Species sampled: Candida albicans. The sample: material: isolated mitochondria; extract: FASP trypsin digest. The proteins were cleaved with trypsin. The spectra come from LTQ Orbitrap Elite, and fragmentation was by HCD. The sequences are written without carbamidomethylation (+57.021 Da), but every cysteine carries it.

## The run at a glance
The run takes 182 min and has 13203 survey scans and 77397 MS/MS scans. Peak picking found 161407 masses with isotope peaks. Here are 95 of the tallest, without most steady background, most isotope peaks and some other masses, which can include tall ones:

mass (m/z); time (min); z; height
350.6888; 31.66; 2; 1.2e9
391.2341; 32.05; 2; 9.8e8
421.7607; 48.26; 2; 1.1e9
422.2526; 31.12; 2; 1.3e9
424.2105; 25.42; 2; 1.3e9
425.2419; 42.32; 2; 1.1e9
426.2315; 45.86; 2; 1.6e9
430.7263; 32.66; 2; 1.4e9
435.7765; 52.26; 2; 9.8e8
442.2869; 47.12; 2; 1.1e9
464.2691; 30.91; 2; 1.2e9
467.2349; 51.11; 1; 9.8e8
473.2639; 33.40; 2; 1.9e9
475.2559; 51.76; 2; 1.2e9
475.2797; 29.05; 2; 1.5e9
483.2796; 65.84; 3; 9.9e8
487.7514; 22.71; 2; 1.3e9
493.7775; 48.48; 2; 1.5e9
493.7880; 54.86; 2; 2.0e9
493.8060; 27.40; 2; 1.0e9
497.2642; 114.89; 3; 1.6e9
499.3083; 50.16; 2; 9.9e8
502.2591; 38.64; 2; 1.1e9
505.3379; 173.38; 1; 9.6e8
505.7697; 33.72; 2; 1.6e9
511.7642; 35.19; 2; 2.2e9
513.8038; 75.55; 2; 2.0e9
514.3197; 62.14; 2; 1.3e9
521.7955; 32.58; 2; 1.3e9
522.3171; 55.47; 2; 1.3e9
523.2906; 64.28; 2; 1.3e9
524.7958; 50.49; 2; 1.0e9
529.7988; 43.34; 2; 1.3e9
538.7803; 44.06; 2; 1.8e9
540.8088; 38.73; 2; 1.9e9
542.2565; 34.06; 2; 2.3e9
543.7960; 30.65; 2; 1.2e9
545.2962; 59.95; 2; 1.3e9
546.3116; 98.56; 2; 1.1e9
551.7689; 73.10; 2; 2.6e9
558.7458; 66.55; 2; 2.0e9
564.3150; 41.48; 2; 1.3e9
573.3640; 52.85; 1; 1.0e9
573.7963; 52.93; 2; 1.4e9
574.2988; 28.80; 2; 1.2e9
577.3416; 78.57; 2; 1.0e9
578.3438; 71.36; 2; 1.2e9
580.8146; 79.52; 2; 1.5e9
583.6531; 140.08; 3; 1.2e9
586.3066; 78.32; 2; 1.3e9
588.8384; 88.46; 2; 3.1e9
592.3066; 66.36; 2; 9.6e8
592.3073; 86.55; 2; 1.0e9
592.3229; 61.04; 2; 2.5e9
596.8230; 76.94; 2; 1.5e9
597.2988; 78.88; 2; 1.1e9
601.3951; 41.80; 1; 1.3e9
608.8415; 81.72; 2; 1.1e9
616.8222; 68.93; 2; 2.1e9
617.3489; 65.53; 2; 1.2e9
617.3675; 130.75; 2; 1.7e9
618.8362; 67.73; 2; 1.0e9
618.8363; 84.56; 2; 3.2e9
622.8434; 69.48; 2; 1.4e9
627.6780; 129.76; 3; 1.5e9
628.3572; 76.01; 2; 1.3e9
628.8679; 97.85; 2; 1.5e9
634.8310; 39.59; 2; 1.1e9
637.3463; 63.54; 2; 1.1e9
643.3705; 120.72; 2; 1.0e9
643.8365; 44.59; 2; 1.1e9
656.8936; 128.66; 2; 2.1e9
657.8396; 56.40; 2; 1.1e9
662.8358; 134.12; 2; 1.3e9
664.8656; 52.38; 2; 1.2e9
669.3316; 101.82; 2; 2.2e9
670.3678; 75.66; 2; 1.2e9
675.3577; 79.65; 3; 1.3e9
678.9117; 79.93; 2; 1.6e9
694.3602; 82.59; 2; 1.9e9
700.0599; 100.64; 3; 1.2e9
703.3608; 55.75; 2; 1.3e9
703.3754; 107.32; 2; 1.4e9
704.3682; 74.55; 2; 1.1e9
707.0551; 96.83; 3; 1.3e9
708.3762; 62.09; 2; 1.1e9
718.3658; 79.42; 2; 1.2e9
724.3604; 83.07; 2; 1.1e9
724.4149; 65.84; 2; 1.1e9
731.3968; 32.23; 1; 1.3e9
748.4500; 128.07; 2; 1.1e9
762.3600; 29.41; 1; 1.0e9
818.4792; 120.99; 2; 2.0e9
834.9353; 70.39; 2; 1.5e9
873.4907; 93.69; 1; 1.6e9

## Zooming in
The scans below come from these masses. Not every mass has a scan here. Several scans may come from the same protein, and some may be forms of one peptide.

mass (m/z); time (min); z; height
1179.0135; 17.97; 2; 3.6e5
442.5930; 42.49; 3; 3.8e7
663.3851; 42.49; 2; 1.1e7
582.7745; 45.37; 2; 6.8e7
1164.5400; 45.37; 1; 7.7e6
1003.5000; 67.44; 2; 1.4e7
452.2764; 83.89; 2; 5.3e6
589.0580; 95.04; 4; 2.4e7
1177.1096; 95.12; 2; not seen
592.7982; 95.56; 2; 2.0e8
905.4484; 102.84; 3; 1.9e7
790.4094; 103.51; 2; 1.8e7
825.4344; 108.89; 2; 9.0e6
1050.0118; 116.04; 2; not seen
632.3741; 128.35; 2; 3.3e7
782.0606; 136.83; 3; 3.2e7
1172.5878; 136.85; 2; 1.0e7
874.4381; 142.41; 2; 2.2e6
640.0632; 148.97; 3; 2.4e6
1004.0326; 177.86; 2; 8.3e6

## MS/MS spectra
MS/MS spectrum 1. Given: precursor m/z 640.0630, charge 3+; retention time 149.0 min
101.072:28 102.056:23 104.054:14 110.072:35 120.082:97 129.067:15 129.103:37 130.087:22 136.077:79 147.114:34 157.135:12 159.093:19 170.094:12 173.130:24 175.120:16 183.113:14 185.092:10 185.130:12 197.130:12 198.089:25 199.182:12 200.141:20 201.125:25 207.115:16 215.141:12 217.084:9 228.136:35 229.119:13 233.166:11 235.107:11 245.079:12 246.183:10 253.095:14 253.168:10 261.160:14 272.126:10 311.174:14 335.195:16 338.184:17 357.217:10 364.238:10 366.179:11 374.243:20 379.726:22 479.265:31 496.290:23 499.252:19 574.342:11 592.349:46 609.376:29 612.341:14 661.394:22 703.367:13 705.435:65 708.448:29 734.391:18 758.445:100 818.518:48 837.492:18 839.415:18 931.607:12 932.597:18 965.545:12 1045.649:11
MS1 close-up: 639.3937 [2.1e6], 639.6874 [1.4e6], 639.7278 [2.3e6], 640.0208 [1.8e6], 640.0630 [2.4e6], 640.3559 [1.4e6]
Hits:
- LLHDILILNLPSSLNIK selected as M+2 - 0.99
From: Uncharacterized protein (CAALFM_C203450WA, A0A1D8PGU5)
Fragment matches: 110.072 imm(H), 129.103 y1-H2O+, 130.087 y1-NH3+, 147.114 y1+, 199.182 a2+, 272.126 PSS internal, 357.217 y3-NH3+, 364.238 b3+, 366.179 LHD internal, 374.243 y3+, 379.726 y7++, 479.265 b4+, 499.252 PSSLN internal, 574.342 b5-H2O+, 592.349 b5+, 612.341 PSSLNI internal, 661.394 y6+, 705.435 b6+, 758.445 y7+, 818.518 b7+, 931.607 b8+, 1045.649 b9+

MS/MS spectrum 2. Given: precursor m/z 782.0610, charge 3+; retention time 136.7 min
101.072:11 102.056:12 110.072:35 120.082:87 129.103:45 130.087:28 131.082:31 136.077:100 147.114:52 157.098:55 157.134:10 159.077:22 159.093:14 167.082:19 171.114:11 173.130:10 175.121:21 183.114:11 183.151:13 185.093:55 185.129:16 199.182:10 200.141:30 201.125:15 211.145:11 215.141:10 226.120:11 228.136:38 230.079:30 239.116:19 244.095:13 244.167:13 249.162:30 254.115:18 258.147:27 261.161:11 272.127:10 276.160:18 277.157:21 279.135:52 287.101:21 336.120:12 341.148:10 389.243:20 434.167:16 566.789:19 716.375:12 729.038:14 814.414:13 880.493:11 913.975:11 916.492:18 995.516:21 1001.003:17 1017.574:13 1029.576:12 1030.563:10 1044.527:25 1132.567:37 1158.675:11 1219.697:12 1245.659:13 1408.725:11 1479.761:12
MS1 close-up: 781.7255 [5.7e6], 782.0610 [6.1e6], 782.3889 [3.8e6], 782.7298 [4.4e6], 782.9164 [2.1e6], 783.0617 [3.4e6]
Hits:
- ASPSSSSLFAYIHDYNTLLEK selected as M+1 - 0.99
From: Uncharacterized protein (CAALFM_C203450WA, A0A1D8PGU5)
Fragment matches: 102.056 imm(E), 110.072 imm(H), 120.082 imm(F), 129.103 y1-H2O+, 130.087 y1-NH3+, 131.082 a2+, 136.077 imm(Y), 147.114 y1+, 157.098 SP-CO internal, 159.077 b2+, 167.082 SP-H2O internal, 173.130 SL-CO internal, 183.114 SL-H2O internal, 185.093 SP internal, 201.125 SL internal, 215.141 TL internal, 228.136 a3+, 249.162 YI-CO internal, 254.115 SPS-H2O internal, 258.147 y2-H2O+, 261.161 LF internal, 272.127 SPS internal, 276.160 y2+, 277.157 YI internal, 389.243 y3+, 566.789 y9++, 729.038 y19+++, 880.493 y7+, 913.975 y15++, 995.516 y8+, 1001.003 y17++, 1044.527 y18++, 1132.567 y9+, 1245.659 y10+, 1408.725 y11+, 1479.761 y12+

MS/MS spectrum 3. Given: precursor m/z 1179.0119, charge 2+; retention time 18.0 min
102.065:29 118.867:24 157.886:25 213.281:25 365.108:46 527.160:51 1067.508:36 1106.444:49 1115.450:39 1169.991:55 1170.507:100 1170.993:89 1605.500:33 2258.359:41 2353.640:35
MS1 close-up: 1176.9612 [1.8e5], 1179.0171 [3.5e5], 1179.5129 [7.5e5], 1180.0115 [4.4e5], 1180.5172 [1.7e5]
Hits: not identified

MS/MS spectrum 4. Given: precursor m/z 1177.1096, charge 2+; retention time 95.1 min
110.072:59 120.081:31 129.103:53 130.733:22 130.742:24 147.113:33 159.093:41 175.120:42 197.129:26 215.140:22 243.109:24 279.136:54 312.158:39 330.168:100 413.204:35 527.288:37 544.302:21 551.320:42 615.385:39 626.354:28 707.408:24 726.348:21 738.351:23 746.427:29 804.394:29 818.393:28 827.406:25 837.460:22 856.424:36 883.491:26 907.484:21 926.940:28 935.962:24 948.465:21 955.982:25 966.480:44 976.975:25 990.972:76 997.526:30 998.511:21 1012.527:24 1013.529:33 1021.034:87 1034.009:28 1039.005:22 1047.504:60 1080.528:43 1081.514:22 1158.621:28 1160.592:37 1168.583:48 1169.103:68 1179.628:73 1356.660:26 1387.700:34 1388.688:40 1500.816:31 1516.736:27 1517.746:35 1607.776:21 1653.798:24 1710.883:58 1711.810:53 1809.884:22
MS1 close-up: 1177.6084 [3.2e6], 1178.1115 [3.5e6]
Hits:
- LTDLTVGHENYINHMNQILK - 0.98
From: Uncharacterized protein (CAALFM_C203450WA, A0A1D8PGU5)
Fragment matches: 110.072 imm(H), 129.103 y1-H2O+, 147.113 y1+, 197.129 b2-H2O+, 215.140 b2+, 243.109 NQ internal, 312.158 b3-H2O+, 330.168 b3+, 544.302 b5+, 615.385 y5+, 746.427 y6+, 804.394 b14++, 818.393 y13-H2O++, 827.406 y13++, 837.460 b8+, 883.491 y7+, 926.940 b16++, 948.465 b9-H2O+, 955.982 y16++, 966.480 b9+, 990.972 b17++, 997.526 y8+, 1012.527 y17++, 1039.005 b18-NH3++, 1047.504 b18++, 1080.528 b10+, 1168.583 parent-NH3++, 1356.660 b12+, 1387.700 y11+, 1516.736 y12+, 1517.746 y12+ iso1, 1607.776 b14+, 1653.798 y13+, 1809.884 y15+

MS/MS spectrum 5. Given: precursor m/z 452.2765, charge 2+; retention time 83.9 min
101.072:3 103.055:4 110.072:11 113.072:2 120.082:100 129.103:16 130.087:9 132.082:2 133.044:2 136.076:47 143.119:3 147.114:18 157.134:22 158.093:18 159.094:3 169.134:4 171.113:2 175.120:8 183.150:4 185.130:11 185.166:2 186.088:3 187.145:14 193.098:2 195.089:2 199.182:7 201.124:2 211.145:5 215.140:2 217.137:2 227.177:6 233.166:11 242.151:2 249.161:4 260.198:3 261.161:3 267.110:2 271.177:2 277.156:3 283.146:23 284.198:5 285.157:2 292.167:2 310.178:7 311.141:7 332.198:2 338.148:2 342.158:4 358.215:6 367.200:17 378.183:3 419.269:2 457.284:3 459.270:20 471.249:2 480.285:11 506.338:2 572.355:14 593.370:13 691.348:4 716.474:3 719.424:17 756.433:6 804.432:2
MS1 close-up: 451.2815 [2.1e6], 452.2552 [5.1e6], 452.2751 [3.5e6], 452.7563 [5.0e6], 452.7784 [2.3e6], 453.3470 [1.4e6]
Hits:
- ALFIGNLR - 0.98
From: Uncharacterized protein (CAALFM_C505270CA, Q5AK00)
Fragment matches: 120.082 imm(F), 157.134 a2+, 158.093 y1-NH3+, 175.120 y1+, 185.130 b2+, 271.177 y2-NH3+, 285.157 IGN internal, 332.198 b3+, 459.270 y4+, 572.355 y5+, 719.424 y6+
Apparently also in the isolation window: FYIIGYK, charge 2, m/z 452.25; its peaks: 147.114 y1+, 310.178 y2+, 311.141 b2+, 367.200 y3+, 480.285 y4+, 593.370 y5+, 756.433 y6+

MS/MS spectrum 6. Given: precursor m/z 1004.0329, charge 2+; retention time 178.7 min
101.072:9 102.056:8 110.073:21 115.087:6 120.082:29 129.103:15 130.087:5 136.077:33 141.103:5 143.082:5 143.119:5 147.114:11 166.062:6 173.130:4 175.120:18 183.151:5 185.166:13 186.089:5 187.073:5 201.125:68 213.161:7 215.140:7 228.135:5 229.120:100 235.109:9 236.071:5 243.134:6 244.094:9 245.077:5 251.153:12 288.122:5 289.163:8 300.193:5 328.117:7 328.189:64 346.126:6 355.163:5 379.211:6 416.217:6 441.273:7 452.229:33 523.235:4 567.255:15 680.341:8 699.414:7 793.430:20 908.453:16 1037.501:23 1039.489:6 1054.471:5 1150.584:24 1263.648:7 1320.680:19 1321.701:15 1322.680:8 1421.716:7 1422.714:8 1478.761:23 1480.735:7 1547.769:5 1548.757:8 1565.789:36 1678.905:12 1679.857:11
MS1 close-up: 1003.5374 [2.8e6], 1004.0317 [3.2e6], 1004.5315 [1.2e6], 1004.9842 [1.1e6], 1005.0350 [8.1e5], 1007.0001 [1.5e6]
Hits:
- DIVISGTGLIEDLLDYNR selected as M+1 - 0.90
From: Cytochrome b-c1 complex reductase subunit, mitochondrial (COR1, A0A1D8PP59)
Fragment matches: 102.056 imm(E), 136.077 imm(Y), 175.120 y1+, 185.166 IV-CO internal, 201.125 a2+, 213.161 IV internal, 215.140 IE-CO internal, 229.120 b2+, 243.134 IE internal, 245.077 ED internal, 289.163 y2+, 300.193 a3+, 328.189 b3+, 441.273 b4+, 452.229 y3+, 567.255 y4+, 680.341 y5+, 793.430 y6+, 908.453 y7+, 1037.501 y8+, 1150.584 y9+, 1320.680 y11+, 1478.761 y13+, 1547.769 y14-H2O+, 1548.757 y14-NH3+, 1565.789 y14+

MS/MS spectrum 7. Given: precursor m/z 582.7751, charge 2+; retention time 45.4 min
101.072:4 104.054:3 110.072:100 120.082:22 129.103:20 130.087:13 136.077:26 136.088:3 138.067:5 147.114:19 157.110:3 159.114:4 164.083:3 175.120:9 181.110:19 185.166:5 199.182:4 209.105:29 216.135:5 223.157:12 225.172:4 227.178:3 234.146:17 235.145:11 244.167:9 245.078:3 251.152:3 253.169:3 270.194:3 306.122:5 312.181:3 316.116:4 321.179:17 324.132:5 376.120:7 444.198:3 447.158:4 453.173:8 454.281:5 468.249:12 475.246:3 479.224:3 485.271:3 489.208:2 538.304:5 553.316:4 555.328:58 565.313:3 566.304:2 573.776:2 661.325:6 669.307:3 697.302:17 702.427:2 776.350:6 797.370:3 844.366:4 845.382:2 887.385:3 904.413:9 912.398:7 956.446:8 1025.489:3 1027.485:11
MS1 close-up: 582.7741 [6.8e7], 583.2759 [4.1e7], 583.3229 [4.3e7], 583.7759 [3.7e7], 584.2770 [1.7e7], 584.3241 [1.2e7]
Hits:
- HADEMLFSSK - 0.99
From: Uncharacterized protein (CAALFM_C203450WA, A0A1D8PGU5)
Fragment matches: 104.054 imm(M), 110.072 imm(H), 120.082 imm(F), 129.103 y1-H2O+, 130.087 y1-NH3+, 147.114 y1+, 181.110 a2+, 209.105 b2+, 216.135 y2-H2O+, 234.146 y2+, 245.078 DE internal, 306.122 b3-H2O+, 316.116 ADE internal, 321.179 y3+, 324.132 b3+, 376.120 DEM internal, 447.158 ADEM internal, 453.173 b4+, 468.249 y4+, 489.208 DEML internal, 669.307 a6+, 697.302 b6+, 844.366 b7+, 956.446 y8+, 1027.485 y9+

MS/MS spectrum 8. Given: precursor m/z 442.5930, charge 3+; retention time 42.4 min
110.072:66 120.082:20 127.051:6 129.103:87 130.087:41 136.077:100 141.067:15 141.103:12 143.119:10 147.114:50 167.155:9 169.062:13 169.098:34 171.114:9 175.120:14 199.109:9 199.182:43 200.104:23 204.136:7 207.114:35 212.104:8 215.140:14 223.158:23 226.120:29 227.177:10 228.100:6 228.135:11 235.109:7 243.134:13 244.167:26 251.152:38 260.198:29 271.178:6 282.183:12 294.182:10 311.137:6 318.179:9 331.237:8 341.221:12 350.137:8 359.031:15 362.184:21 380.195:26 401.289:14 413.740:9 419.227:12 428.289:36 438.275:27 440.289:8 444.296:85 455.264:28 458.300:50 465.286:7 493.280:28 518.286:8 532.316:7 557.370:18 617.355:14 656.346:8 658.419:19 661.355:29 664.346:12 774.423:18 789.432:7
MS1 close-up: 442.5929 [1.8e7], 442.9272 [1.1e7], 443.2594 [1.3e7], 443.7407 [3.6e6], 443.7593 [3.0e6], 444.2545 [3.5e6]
Hits:
- HLELYNKPALK - 0.99
From: Uncharacterized protein (CAALFM_C203450WA, A0A1D8PGU5)
Fragment matches: 110.072 imm(H), 129.103 y1-H2O+, 130.087 y1-NH3+, 136.077 imm(Y), 147.114 y1+, 223.158 a2+, 251.152 b2+, 260.198 y2+, 282.183 PAL internal, 331.237 y3+, 362.184 b3-H2O+, 380.195 b3+, 428.289 y4+, 465.286 a4+, 493.280 b4+, 656.346 b5+

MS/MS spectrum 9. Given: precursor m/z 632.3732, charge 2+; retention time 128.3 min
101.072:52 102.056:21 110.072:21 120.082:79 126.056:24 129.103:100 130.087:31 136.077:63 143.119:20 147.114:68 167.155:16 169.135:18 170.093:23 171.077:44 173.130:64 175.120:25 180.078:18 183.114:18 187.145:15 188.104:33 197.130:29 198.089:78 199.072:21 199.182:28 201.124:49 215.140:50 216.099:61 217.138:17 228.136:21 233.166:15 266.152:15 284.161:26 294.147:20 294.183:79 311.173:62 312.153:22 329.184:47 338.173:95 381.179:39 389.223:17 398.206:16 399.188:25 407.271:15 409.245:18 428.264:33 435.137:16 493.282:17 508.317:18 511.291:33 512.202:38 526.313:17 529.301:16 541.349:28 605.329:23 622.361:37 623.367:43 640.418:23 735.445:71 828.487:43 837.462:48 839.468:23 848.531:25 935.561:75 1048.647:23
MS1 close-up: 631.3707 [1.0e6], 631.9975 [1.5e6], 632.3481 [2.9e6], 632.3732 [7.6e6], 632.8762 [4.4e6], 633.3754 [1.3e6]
Hits:
- QSISIINTIFK - 0.99
From: Uncharacterized protein (CAALFM_C203450WA, A0A1D8PGU5)
Fragment matches: 101.072 a1+, 120.082 imm(F), 129.103 y1-H2O+, 130.087 y1-NH3+, 147.114 y1+, 173.130 SI-CO internal, 183.114 SI-H2O internal, 187.145 TI-CO internal, 188.104 a2+, 197.130 TI-H2O internal, 198.089 b2-H2O+, 199.072 b2-NH3+, 201.124 SI internal, 215.140 TI internal, 216.099 b2+, 228.136 IN internal, 294.183 y2+, 311.173 b3-H2O+, 329.184 b3+, 398.206 b4-H2O+, 399.188 b4-NH3+, 407.271 y3+, 508.317 y4+, 511.291 b5-H2O+, 529.301 b5+, 605.329 y5-NH3+, 622.361 y5+, 623.367 parent-H2O++, 735.445 y6+, 839.468 b8-H2O+, 848.531 y7+, 935.561 y8+, 1048.647 y9+

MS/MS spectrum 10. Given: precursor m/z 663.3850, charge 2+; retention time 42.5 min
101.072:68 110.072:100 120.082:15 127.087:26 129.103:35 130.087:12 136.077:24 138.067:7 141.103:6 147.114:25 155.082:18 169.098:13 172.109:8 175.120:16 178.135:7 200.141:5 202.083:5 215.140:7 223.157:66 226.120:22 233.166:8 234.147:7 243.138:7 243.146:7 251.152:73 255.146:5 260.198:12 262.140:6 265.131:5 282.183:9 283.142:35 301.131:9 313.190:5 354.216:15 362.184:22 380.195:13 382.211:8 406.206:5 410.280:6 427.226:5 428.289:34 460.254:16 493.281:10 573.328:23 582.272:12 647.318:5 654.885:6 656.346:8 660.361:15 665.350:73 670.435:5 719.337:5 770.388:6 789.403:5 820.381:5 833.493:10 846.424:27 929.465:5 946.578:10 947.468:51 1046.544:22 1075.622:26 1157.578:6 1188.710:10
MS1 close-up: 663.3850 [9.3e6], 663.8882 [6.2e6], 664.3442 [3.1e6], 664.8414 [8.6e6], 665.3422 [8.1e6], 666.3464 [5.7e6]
Same neutral mass as scan 8, at another charge and at about the same time. Shared peaks include scan 8's b2+, b3+, b4+, b5+, y1+, y2+ and y4+.
Hits:
- HLELYNKPALK - 0.99
From: Uncharacterized protein (CAALFM_C203450WA, A0A1D8PGU5)
Fragment matches: 110.072 imm(H), 129.103 y1-H2O+, 130.087 y1-NH3+, 136.077 imm(Y), 141.103 PA-CO internal, 147.114 y1+, 169.098 PA internal, 223.157 a2+, 243.146 NK internal, 251.152 b2+, 260.198 y2+, 282.183 PAL internal, 362.184 b3-H2O+, 380.195 b3+, 410.280 y4-H2O+, 428.289 y4+, 493.281 b4+, 656.346 b5+, 670.435 y6+, 770.388 b6+, 833.493 y7+, 946.578 y8+, 1075.622 y9+, 1188.710 y10+

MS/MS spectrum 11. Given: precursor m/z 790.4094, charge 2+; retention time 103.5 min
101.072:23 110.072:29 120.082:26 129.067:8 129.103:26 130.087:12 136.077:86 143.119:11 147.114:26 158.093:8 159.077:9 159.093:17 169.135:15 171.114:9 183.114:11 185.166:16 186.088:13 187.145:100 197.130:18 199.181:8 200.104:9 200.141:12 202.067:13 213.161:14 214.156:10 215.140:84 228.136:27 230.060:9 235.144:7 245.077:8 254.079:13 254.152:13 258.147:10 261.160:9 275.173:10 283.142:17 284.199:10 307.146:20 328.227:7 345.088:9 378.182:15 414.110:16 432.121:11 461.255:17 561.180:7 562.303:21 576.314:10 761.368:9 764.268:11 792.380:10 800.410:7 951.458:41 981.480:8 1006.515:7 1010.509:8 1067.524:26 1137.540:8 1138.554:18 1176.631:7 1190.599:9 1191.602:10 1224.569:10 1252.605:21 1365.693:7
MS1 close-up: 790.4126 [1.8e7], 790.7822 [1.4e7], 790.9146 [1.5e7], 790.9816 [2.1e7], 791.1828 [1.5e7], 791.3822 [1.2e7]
Hits:
- TLINAGGDYLTWQK - 0.90
From: Uncharacterized protein (CAALFM_C203450WA, A0A1D8PGU5)
Fragment matches: 101.072 imm(Q), 129.067 AG internal, 129.103 y1-H2O+, 130.087 y1-NH3+, 136.077 imm(Y), 147.114 y1+, 158.093 NA-CO internal, 159.093 imm(W), 186.088 NA internal, 187.145 a2+, 197.130 b2-H2O+, 200.141 IN-CO internal, 215.140 b2+, 228.136 IN internal, 258.147 y2-NH3+, 275.173 y2+, 328.227 b3+, 461.255 y3+, 562.303 y4+, 1010.509 y8+, 1067.524 y9+, 1138.554 y10+, 1252.605 y11+, 1365.693 y12+

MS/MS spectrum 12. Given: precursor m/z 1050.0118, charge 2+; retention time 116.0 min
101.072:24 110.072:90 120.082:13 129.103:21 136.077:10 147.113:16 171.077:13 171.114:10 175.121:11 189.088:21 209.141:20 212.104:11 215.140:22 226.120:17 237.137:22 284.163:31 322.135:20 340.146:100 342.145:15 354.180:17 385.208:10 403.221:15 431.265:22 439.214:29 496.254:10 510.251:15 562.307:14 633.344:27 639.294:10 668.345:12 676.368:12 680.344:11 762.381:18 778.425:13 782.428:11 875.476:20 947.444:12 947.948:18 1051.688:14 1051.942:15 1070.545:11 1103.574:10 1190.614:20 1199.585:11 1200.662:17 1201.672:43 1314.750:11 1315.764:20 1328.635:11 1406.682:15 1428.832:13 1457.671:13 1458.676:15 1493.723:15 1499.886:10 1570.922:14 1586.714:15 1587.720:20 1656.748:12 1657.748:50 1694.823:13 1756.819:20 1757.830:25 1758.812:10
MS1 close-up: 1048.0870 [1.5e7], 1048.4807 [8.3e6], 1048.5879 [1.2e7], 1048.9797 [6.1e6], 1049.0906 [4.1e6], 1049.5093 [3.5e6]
Hits:
- STITSNSSESDILEAMNGIK selected as M+2 - 0.98
From: Uncharacterized protein (CAALFM_C203450WA, A0A1D8PGU5)
Fragment matches: 129.103 y1-H2O+, 147.113 y1+, 171.077 b2-H2O+, 189.088 b2+, 284.163 b3-H2O+, 385.208 b4-H2O+, 403.221 b4+, 431.265 y4+, 562.307 y5+, 633.344 y6+, 762.381 y7+, 875.476 y8+, 1103.574 y10+, 1190.614 y11+, 1406.682 y13+, 1493.723 y14+, 1694.823 y16+

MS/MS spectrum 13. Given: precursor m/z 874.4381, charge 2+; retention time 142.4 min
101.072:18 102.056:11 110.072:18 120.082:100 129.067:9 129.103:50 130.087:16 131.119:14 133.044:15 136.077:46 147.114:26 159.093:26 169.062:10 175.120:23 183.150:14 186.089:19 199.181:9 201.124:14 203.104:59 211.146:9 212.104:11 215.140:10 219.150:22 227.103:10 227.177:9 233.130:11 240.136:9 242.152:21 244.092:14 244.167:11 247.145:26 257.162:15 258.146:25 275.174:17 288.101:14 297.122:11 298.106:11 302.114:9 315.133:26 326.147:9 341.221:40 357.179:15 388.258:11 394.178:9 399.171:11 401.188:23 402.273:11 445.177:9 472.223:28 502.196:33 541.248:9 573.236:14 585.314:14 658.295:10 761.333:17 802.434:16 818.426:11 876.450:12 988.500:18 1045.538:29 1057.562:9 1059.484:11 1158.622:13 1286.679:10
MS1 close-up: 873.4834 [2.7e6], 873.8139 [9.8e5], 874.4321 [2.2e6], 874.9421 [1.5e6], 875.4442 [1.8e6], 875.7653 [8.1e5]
Hits:
- QGEFGALGWADDLIQK - 0.99
From: Uncharacterized protein (CAALFM_C203450WA, A0A1D8PGU5)
Fragment matches: 101.072 a1+, 102.056 imm(E), 120.082 imm(F), 129.103 y1-H2O+, 130.087 y1-NH3+, 147.114 y1+, 159.093 imm(W), 169.062 b2-NH3+, 186.089 b2+, 242.152 GAL internal, 257.162 y2-H2O+, 258.146 y2-NH3+, 275.174 y2+, 297.122 b3-H2O+, 298.106 b3-NH3+, 315.133 b3+, 388.258 y3+, 445.177 b4-NH3+, 502.196 b5-NH3+, 573.236 b6-NH3+, 802.434 y7+, 1045.538 y9+, 1158.622 y10+, 1286.679 y12+

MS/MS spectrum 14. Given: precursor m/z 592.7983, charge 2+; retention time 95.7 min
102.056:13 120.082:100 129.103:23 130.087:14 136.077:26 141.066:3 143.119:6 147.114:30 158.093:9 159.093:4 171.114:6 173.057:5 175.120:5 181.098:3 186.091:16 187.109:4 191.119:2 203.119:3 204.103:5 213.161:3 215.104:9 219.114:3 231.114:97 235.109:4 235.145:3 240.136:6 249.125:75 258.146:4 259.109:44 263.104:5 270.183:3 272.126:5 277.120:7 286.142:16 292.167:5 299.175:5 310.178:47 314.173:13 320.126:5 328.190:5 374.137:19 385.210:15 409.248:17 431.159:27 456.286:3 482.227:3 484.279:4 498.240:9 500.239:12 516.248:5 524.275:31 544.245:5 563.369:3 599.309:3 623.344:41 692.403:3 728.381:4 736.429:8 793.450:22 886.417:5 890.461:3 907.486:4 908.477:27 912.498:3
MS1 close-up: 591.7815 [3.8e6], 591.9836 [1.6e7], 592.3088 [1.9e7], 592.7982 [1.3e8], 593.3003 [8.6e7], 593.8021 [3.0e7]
Hits:
- NAIFNAEFMK - 0.70
From: Uncharacterized protein (CAALFM_C203450WA, A0A1D8PGU5), if the peptide is right
Fragment matches: 102.056 imm(E), 120.082 imm(F), 129.103 y1-H2O+, 130.087 y1-NH3+, 147.114 y1+, 158.093 a2+, 186.091 b2+, 299.175 b3+, 886.417 y7+

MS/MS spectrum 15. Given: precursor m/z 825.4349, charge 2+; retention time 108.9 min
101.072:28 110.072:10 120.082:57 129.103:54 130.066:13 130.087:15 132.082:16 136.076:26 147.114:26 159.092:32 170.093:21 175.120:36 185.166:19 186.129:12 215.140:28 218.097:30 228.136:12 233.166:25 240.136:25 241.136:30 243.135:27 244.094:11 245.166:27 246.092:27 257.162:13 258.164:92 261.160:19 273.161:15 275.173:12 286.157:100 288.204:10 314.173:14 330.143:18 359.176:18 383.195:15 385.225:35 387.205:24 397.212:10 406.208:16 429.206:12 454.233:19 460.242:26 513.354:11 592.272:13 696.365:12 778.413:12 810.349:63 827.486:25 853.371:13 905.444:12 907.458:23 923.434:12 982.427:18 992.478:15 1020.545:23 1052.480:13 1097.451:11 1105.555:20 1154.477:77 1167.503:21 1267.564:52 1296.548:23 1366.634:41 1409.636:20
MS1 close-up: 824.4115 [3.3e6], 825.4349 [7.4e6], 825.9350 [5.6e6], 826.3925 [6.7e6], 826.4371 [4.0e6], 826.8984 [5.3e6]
Hits: no peptide assigned

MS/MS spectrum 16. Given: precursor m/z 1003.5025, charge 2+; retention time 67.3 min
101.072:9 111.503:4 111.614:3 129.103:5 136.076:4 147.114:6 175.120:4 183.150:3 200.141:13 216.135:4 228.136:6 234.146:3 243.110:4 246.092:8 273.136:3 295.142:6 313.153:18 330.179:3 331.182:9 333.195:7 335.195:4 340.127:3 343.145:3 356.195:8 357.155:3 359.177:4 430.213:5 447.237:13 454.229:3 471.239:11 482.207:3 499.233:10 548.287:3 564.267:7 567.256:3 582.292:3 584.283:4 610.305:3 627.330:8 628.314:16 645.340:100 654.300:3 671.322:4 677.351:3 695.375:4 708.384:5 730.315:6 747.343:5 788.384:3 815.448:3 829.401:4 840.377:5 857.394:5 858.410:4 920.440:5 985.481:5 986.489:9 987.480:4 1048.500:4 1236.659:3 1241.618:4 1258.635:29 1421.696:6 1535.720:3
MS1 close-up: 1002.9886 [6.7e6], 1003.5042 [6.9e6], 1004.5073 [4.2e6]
Hits:
- NLQNNYPIQDQINDTSK selected as M+1 - 0.90
From: Uncharacterized protein (CAALFM_C203450WA, A0A1D8PGU5)
Fragment matches: 101.072 imm(Q), 129.103 y1-H2O+, 136.076 imm(Y), 147.114 y1+, 200.141 a2+, 216.135 y2-H2O+, 228.136 b2+, 234.146 y2+, 335.195 y3+, 356.195 b3+, 357.155 QNN internal, 454.229 PIQD internal, 564.267 y5+, 567.256 b5-NH3+, 582.292 PIQDQ internal, 584.283 b5+, 677.351 y6+, 695.375 PIQDQI internal, 730.315 b6-NH3+, 747.343 b6+, 788.384 y7-NH3+, 920.440 y8+, 1048.500 y9+, 1241.618 y11-NH3+, 1258.635 y11+, 1421.696 y12+

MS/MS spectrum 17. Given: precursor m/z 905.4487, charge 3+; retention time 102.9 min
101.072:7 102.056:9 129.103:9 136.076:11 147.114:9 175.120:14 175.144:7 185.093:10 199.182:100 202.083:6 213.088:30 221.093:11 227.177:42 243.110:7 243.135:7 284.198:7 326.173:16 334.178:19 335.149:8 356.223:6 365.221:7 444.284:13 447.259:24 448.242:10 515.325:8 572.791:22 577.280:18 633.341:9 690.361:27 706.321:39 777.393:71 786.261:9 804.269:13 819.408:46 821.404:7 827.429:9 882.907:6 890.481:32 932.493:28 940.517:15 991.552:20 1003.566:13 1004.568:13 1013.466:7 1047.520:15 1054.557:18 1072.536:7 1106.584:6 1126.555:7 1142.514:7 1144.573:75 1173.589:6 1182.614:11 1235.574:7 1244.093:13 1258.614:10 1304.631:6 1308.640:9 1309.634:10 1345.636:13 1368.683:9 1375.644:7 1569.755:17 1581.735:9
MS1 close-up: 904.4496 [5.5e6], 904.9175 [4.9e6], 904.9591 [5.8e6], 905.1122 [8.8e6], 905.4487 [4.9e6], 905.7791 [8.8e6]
Hits:
- IIEADRELNQGESNPDIIEELCR selected as M+1 - 0.99
From: Uncharacterized protein (CAALFM_C203450WA, A0A1D8PGU5)
Fragment matches: 101.072 imm(Q), 102.056 imm(E), 175.120 y1+, 185.093 PD-CO internal, 199.182 a2+, 202.083 SN internal, 213.088 PD internal, 227.177 b2+, 243.110 NQ internal, 243.135 IE internal, 326.173 PDI internal, 335.149 y2+, 356.223 b3+, 448.242 y3+, 572.791 y9++, 577.280 y4+, 706.321 y5+, 819.408 y6+, 827.429 b7+, 882.907 b16-NH3++, 932.493 y7+, 940.517 b8+, 1047.520 y8+, 1054.557 b9+, 1126.555 y9-H2O+, 1144.573 y9+, 1182.614 b10+, 1235.574 y21-NH3++, 1244.093 y21++, 1258.614 y10+, 1345.636 y11+, 1368.683 b12+, 1569.755 b14+

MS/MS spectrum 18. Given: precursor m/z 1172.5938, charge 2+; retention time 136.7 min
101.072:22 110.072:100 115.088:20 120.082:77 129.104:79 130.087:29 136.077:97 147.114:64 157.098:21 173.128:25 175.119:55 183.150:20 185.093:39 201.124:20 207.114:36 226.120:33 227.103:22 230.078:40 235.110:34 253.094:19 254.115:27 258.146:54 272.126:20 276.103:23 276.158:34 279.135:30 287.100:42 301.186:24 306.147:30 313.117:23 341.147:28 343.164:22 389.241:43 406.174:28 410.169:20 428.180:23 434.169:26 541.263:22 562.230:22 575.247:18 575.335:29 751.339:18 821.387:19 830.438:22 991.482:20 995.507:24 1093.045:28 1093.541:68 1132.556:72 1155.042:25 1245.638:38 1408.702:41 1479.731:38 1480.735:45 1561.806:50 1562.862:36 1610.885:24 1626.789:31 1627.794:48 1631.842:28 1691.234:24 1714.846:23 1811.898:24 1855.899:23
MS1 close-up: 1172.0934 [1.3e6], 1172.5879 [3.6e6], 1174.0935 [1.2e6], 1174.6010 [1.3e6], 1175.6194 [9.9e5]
Hits:
- ASPSSSSLFAYIHDYNTLLEK selected as M+1 - 0.90
From: Uncharacterized protein (CAALFM_C203450WA, A0A1D8PGU5)
Fragment matches: 110.072 imm(H), 120.082 imm(F), 129.104 y1-H2O+, 130.087 y1-NH3+, 136.077 imm(Y), 147.114 y1+, 254.115 SPS-H2O internal, 258.146 y2-H2O+, 272.126 SPS internal, 276.158 y2+, 343.164 b4+, 389.241 y3+, 995.507 y8+, 1093.045 y19++, 1093.541 y19++ iso1, 1132.556 y9+, 1245.638 y10+, 1408.702 y11+, 1479.731 y12+, 1480.735 y12+ iso1, 1626.789 y13+, 1627.794 y13+ iso1

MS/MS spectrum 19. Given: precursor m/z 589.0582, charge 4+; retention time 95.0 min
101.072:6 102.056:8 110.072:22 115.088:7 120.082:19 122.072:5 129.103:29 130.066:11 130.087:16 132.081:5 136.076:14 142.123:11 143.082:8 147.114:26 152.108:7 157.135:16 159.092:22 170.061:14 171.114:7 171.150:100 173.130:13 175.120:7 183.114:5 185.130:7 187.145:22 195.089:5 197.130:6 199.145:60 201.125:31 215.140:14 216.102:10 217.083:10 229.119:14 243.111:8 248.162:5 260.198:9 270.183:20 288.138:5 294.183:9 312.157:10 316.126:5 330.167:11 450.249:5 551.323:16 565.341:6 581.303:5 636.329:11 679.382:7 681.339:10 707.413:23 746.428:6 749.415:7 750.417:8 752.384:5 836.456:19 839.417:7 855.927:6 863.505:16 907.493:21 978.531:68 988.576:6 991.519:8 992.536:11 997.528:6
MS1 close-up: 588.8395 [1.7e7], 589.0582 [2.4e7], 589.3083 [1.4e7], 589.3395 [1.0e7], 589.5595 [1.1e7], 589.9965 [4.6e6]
Same neutral mass as scan 4, in a different charge state and at about the same time. The peaks in common include that scan's b2+, b3+, y1+, y6+ and y8+.
Hits:
- LTDLTVGHENYINHMNQILK - 0.90
From: Uncharacterized protein (CAALFM_C203450WA, A0A1D8PGU5)
Fragment matches: 101.072 imm(Q), 102.056 imm(E), 110.072 imm(H), 129.103 y1-H2O+, 130.087 y1-NH3+, 136.076 imm(Y), 147.114 y1+, 187.145 y3++, 197.130 b2-H2O+, 215.140 b2+, 260.198 y2+, 312.157 b3-H2O+, 330.167 b3+, 746.428 y6+, 855.927 y14++, 997.528 y8+
Apparently also in the isolation window: VVAAEGVGSLFK, charge 2, m/z 588.84; its peaks: 199.145 b2+, 270.183 b3+, 294.183 y2+, 551.323 y5+, 707.413 y7+, 836.456 y8+, 907.493 y9+, 978.531 y10+

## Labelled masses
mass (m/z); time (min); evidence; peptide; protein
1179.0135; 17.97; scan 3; unknown; -
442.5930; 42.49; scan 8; HLELYNKPALK; Uncharacterized protein (A0A1D8PGU5)
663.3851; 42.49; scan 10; HLELYNKPALK; Uncharacterized protein (A0A1D8PGU5)
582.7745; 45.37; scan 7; HADEMLFSSK; Uncharacterized protein (A0A1D8PGU5)
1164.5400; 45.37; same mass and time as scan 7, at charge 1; HADEMLFSSK; Uncharacterized protein (A0A1D8PGU5)
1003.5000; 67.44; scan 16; NLQNNYPIQDQINDTSK selected as M+1; Uncharacterized protein (A0A1D8PGU5)
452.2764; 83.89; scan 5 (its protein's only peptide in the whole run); ALFIGNLR; Uncharacterized protein (Q5AK00) (rests on one peptide)
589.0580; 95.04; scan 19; LTDLTVGHENYINHMNQILK; Uncharacterized protein (A0A1D8PGU5)
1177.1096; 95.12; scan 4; LTDLTVGHENYINHMNQILK; Uncharacterized protein (A0A1D8PGU5)
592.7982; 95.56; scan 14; NAIFNAEFMK (uncertain); Uncharacterized protein (A0A1D8PGU5), if the peptide is right
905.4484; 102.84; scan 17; IIEADRELNQGESNPDIIEELCR selected as M+1; Uncharacterized protein (A0A1D8PGU5)
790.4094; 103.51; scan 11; TLINAGGDYLTWQK; Uncharacterized protein (A0A1D8PGU5)
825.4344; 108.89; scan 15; unknown; -
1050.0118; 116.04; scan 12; STITSNSSESDILEAMNGIK selected as M+2; Uncharacterized protein (A0A1D8PGU5)
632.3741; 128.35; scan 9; QSISIINTIFK; Uncharacterized protein (A0A1D8PGU5)
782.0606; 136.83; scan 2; ASPSSSSLFAYIHDYNTLLEK selected as M+1; Uncharacterized protein (A0A1D8PGU5)
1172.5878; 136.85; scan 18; ASPSSSSLFAYIHDYNTLLEK selected as M+1; Uncharacterized protein (A0A1D8PGU5)
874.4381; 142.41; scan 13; QGEFGALGWADDLIQK; Uncharacterized protein (A0A1D8PGU5)
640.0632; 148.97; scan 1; LLHDILILNLPSSLNIK selected as M+2; Uncharacterized protein (A0A1D8PGU5)
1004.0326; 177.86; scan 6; DIVISGTGLIEDLLDYNR selected as M+1; COR1

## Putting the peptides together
- Scans 1, 2, 4, 7, 8, 9, 10, 11, 12, 13, 16, 17, 18 and 19: 11 peptides of Uncharacterized protein (CAALFM_C203450WA, A0A1D8PGU5). These scans cover residues 48-68, 71-107, 111-121, 132-148, 186-205, 268-281, 291-323 and 388-414 of its 419 residues. Scan 14 may belong here too.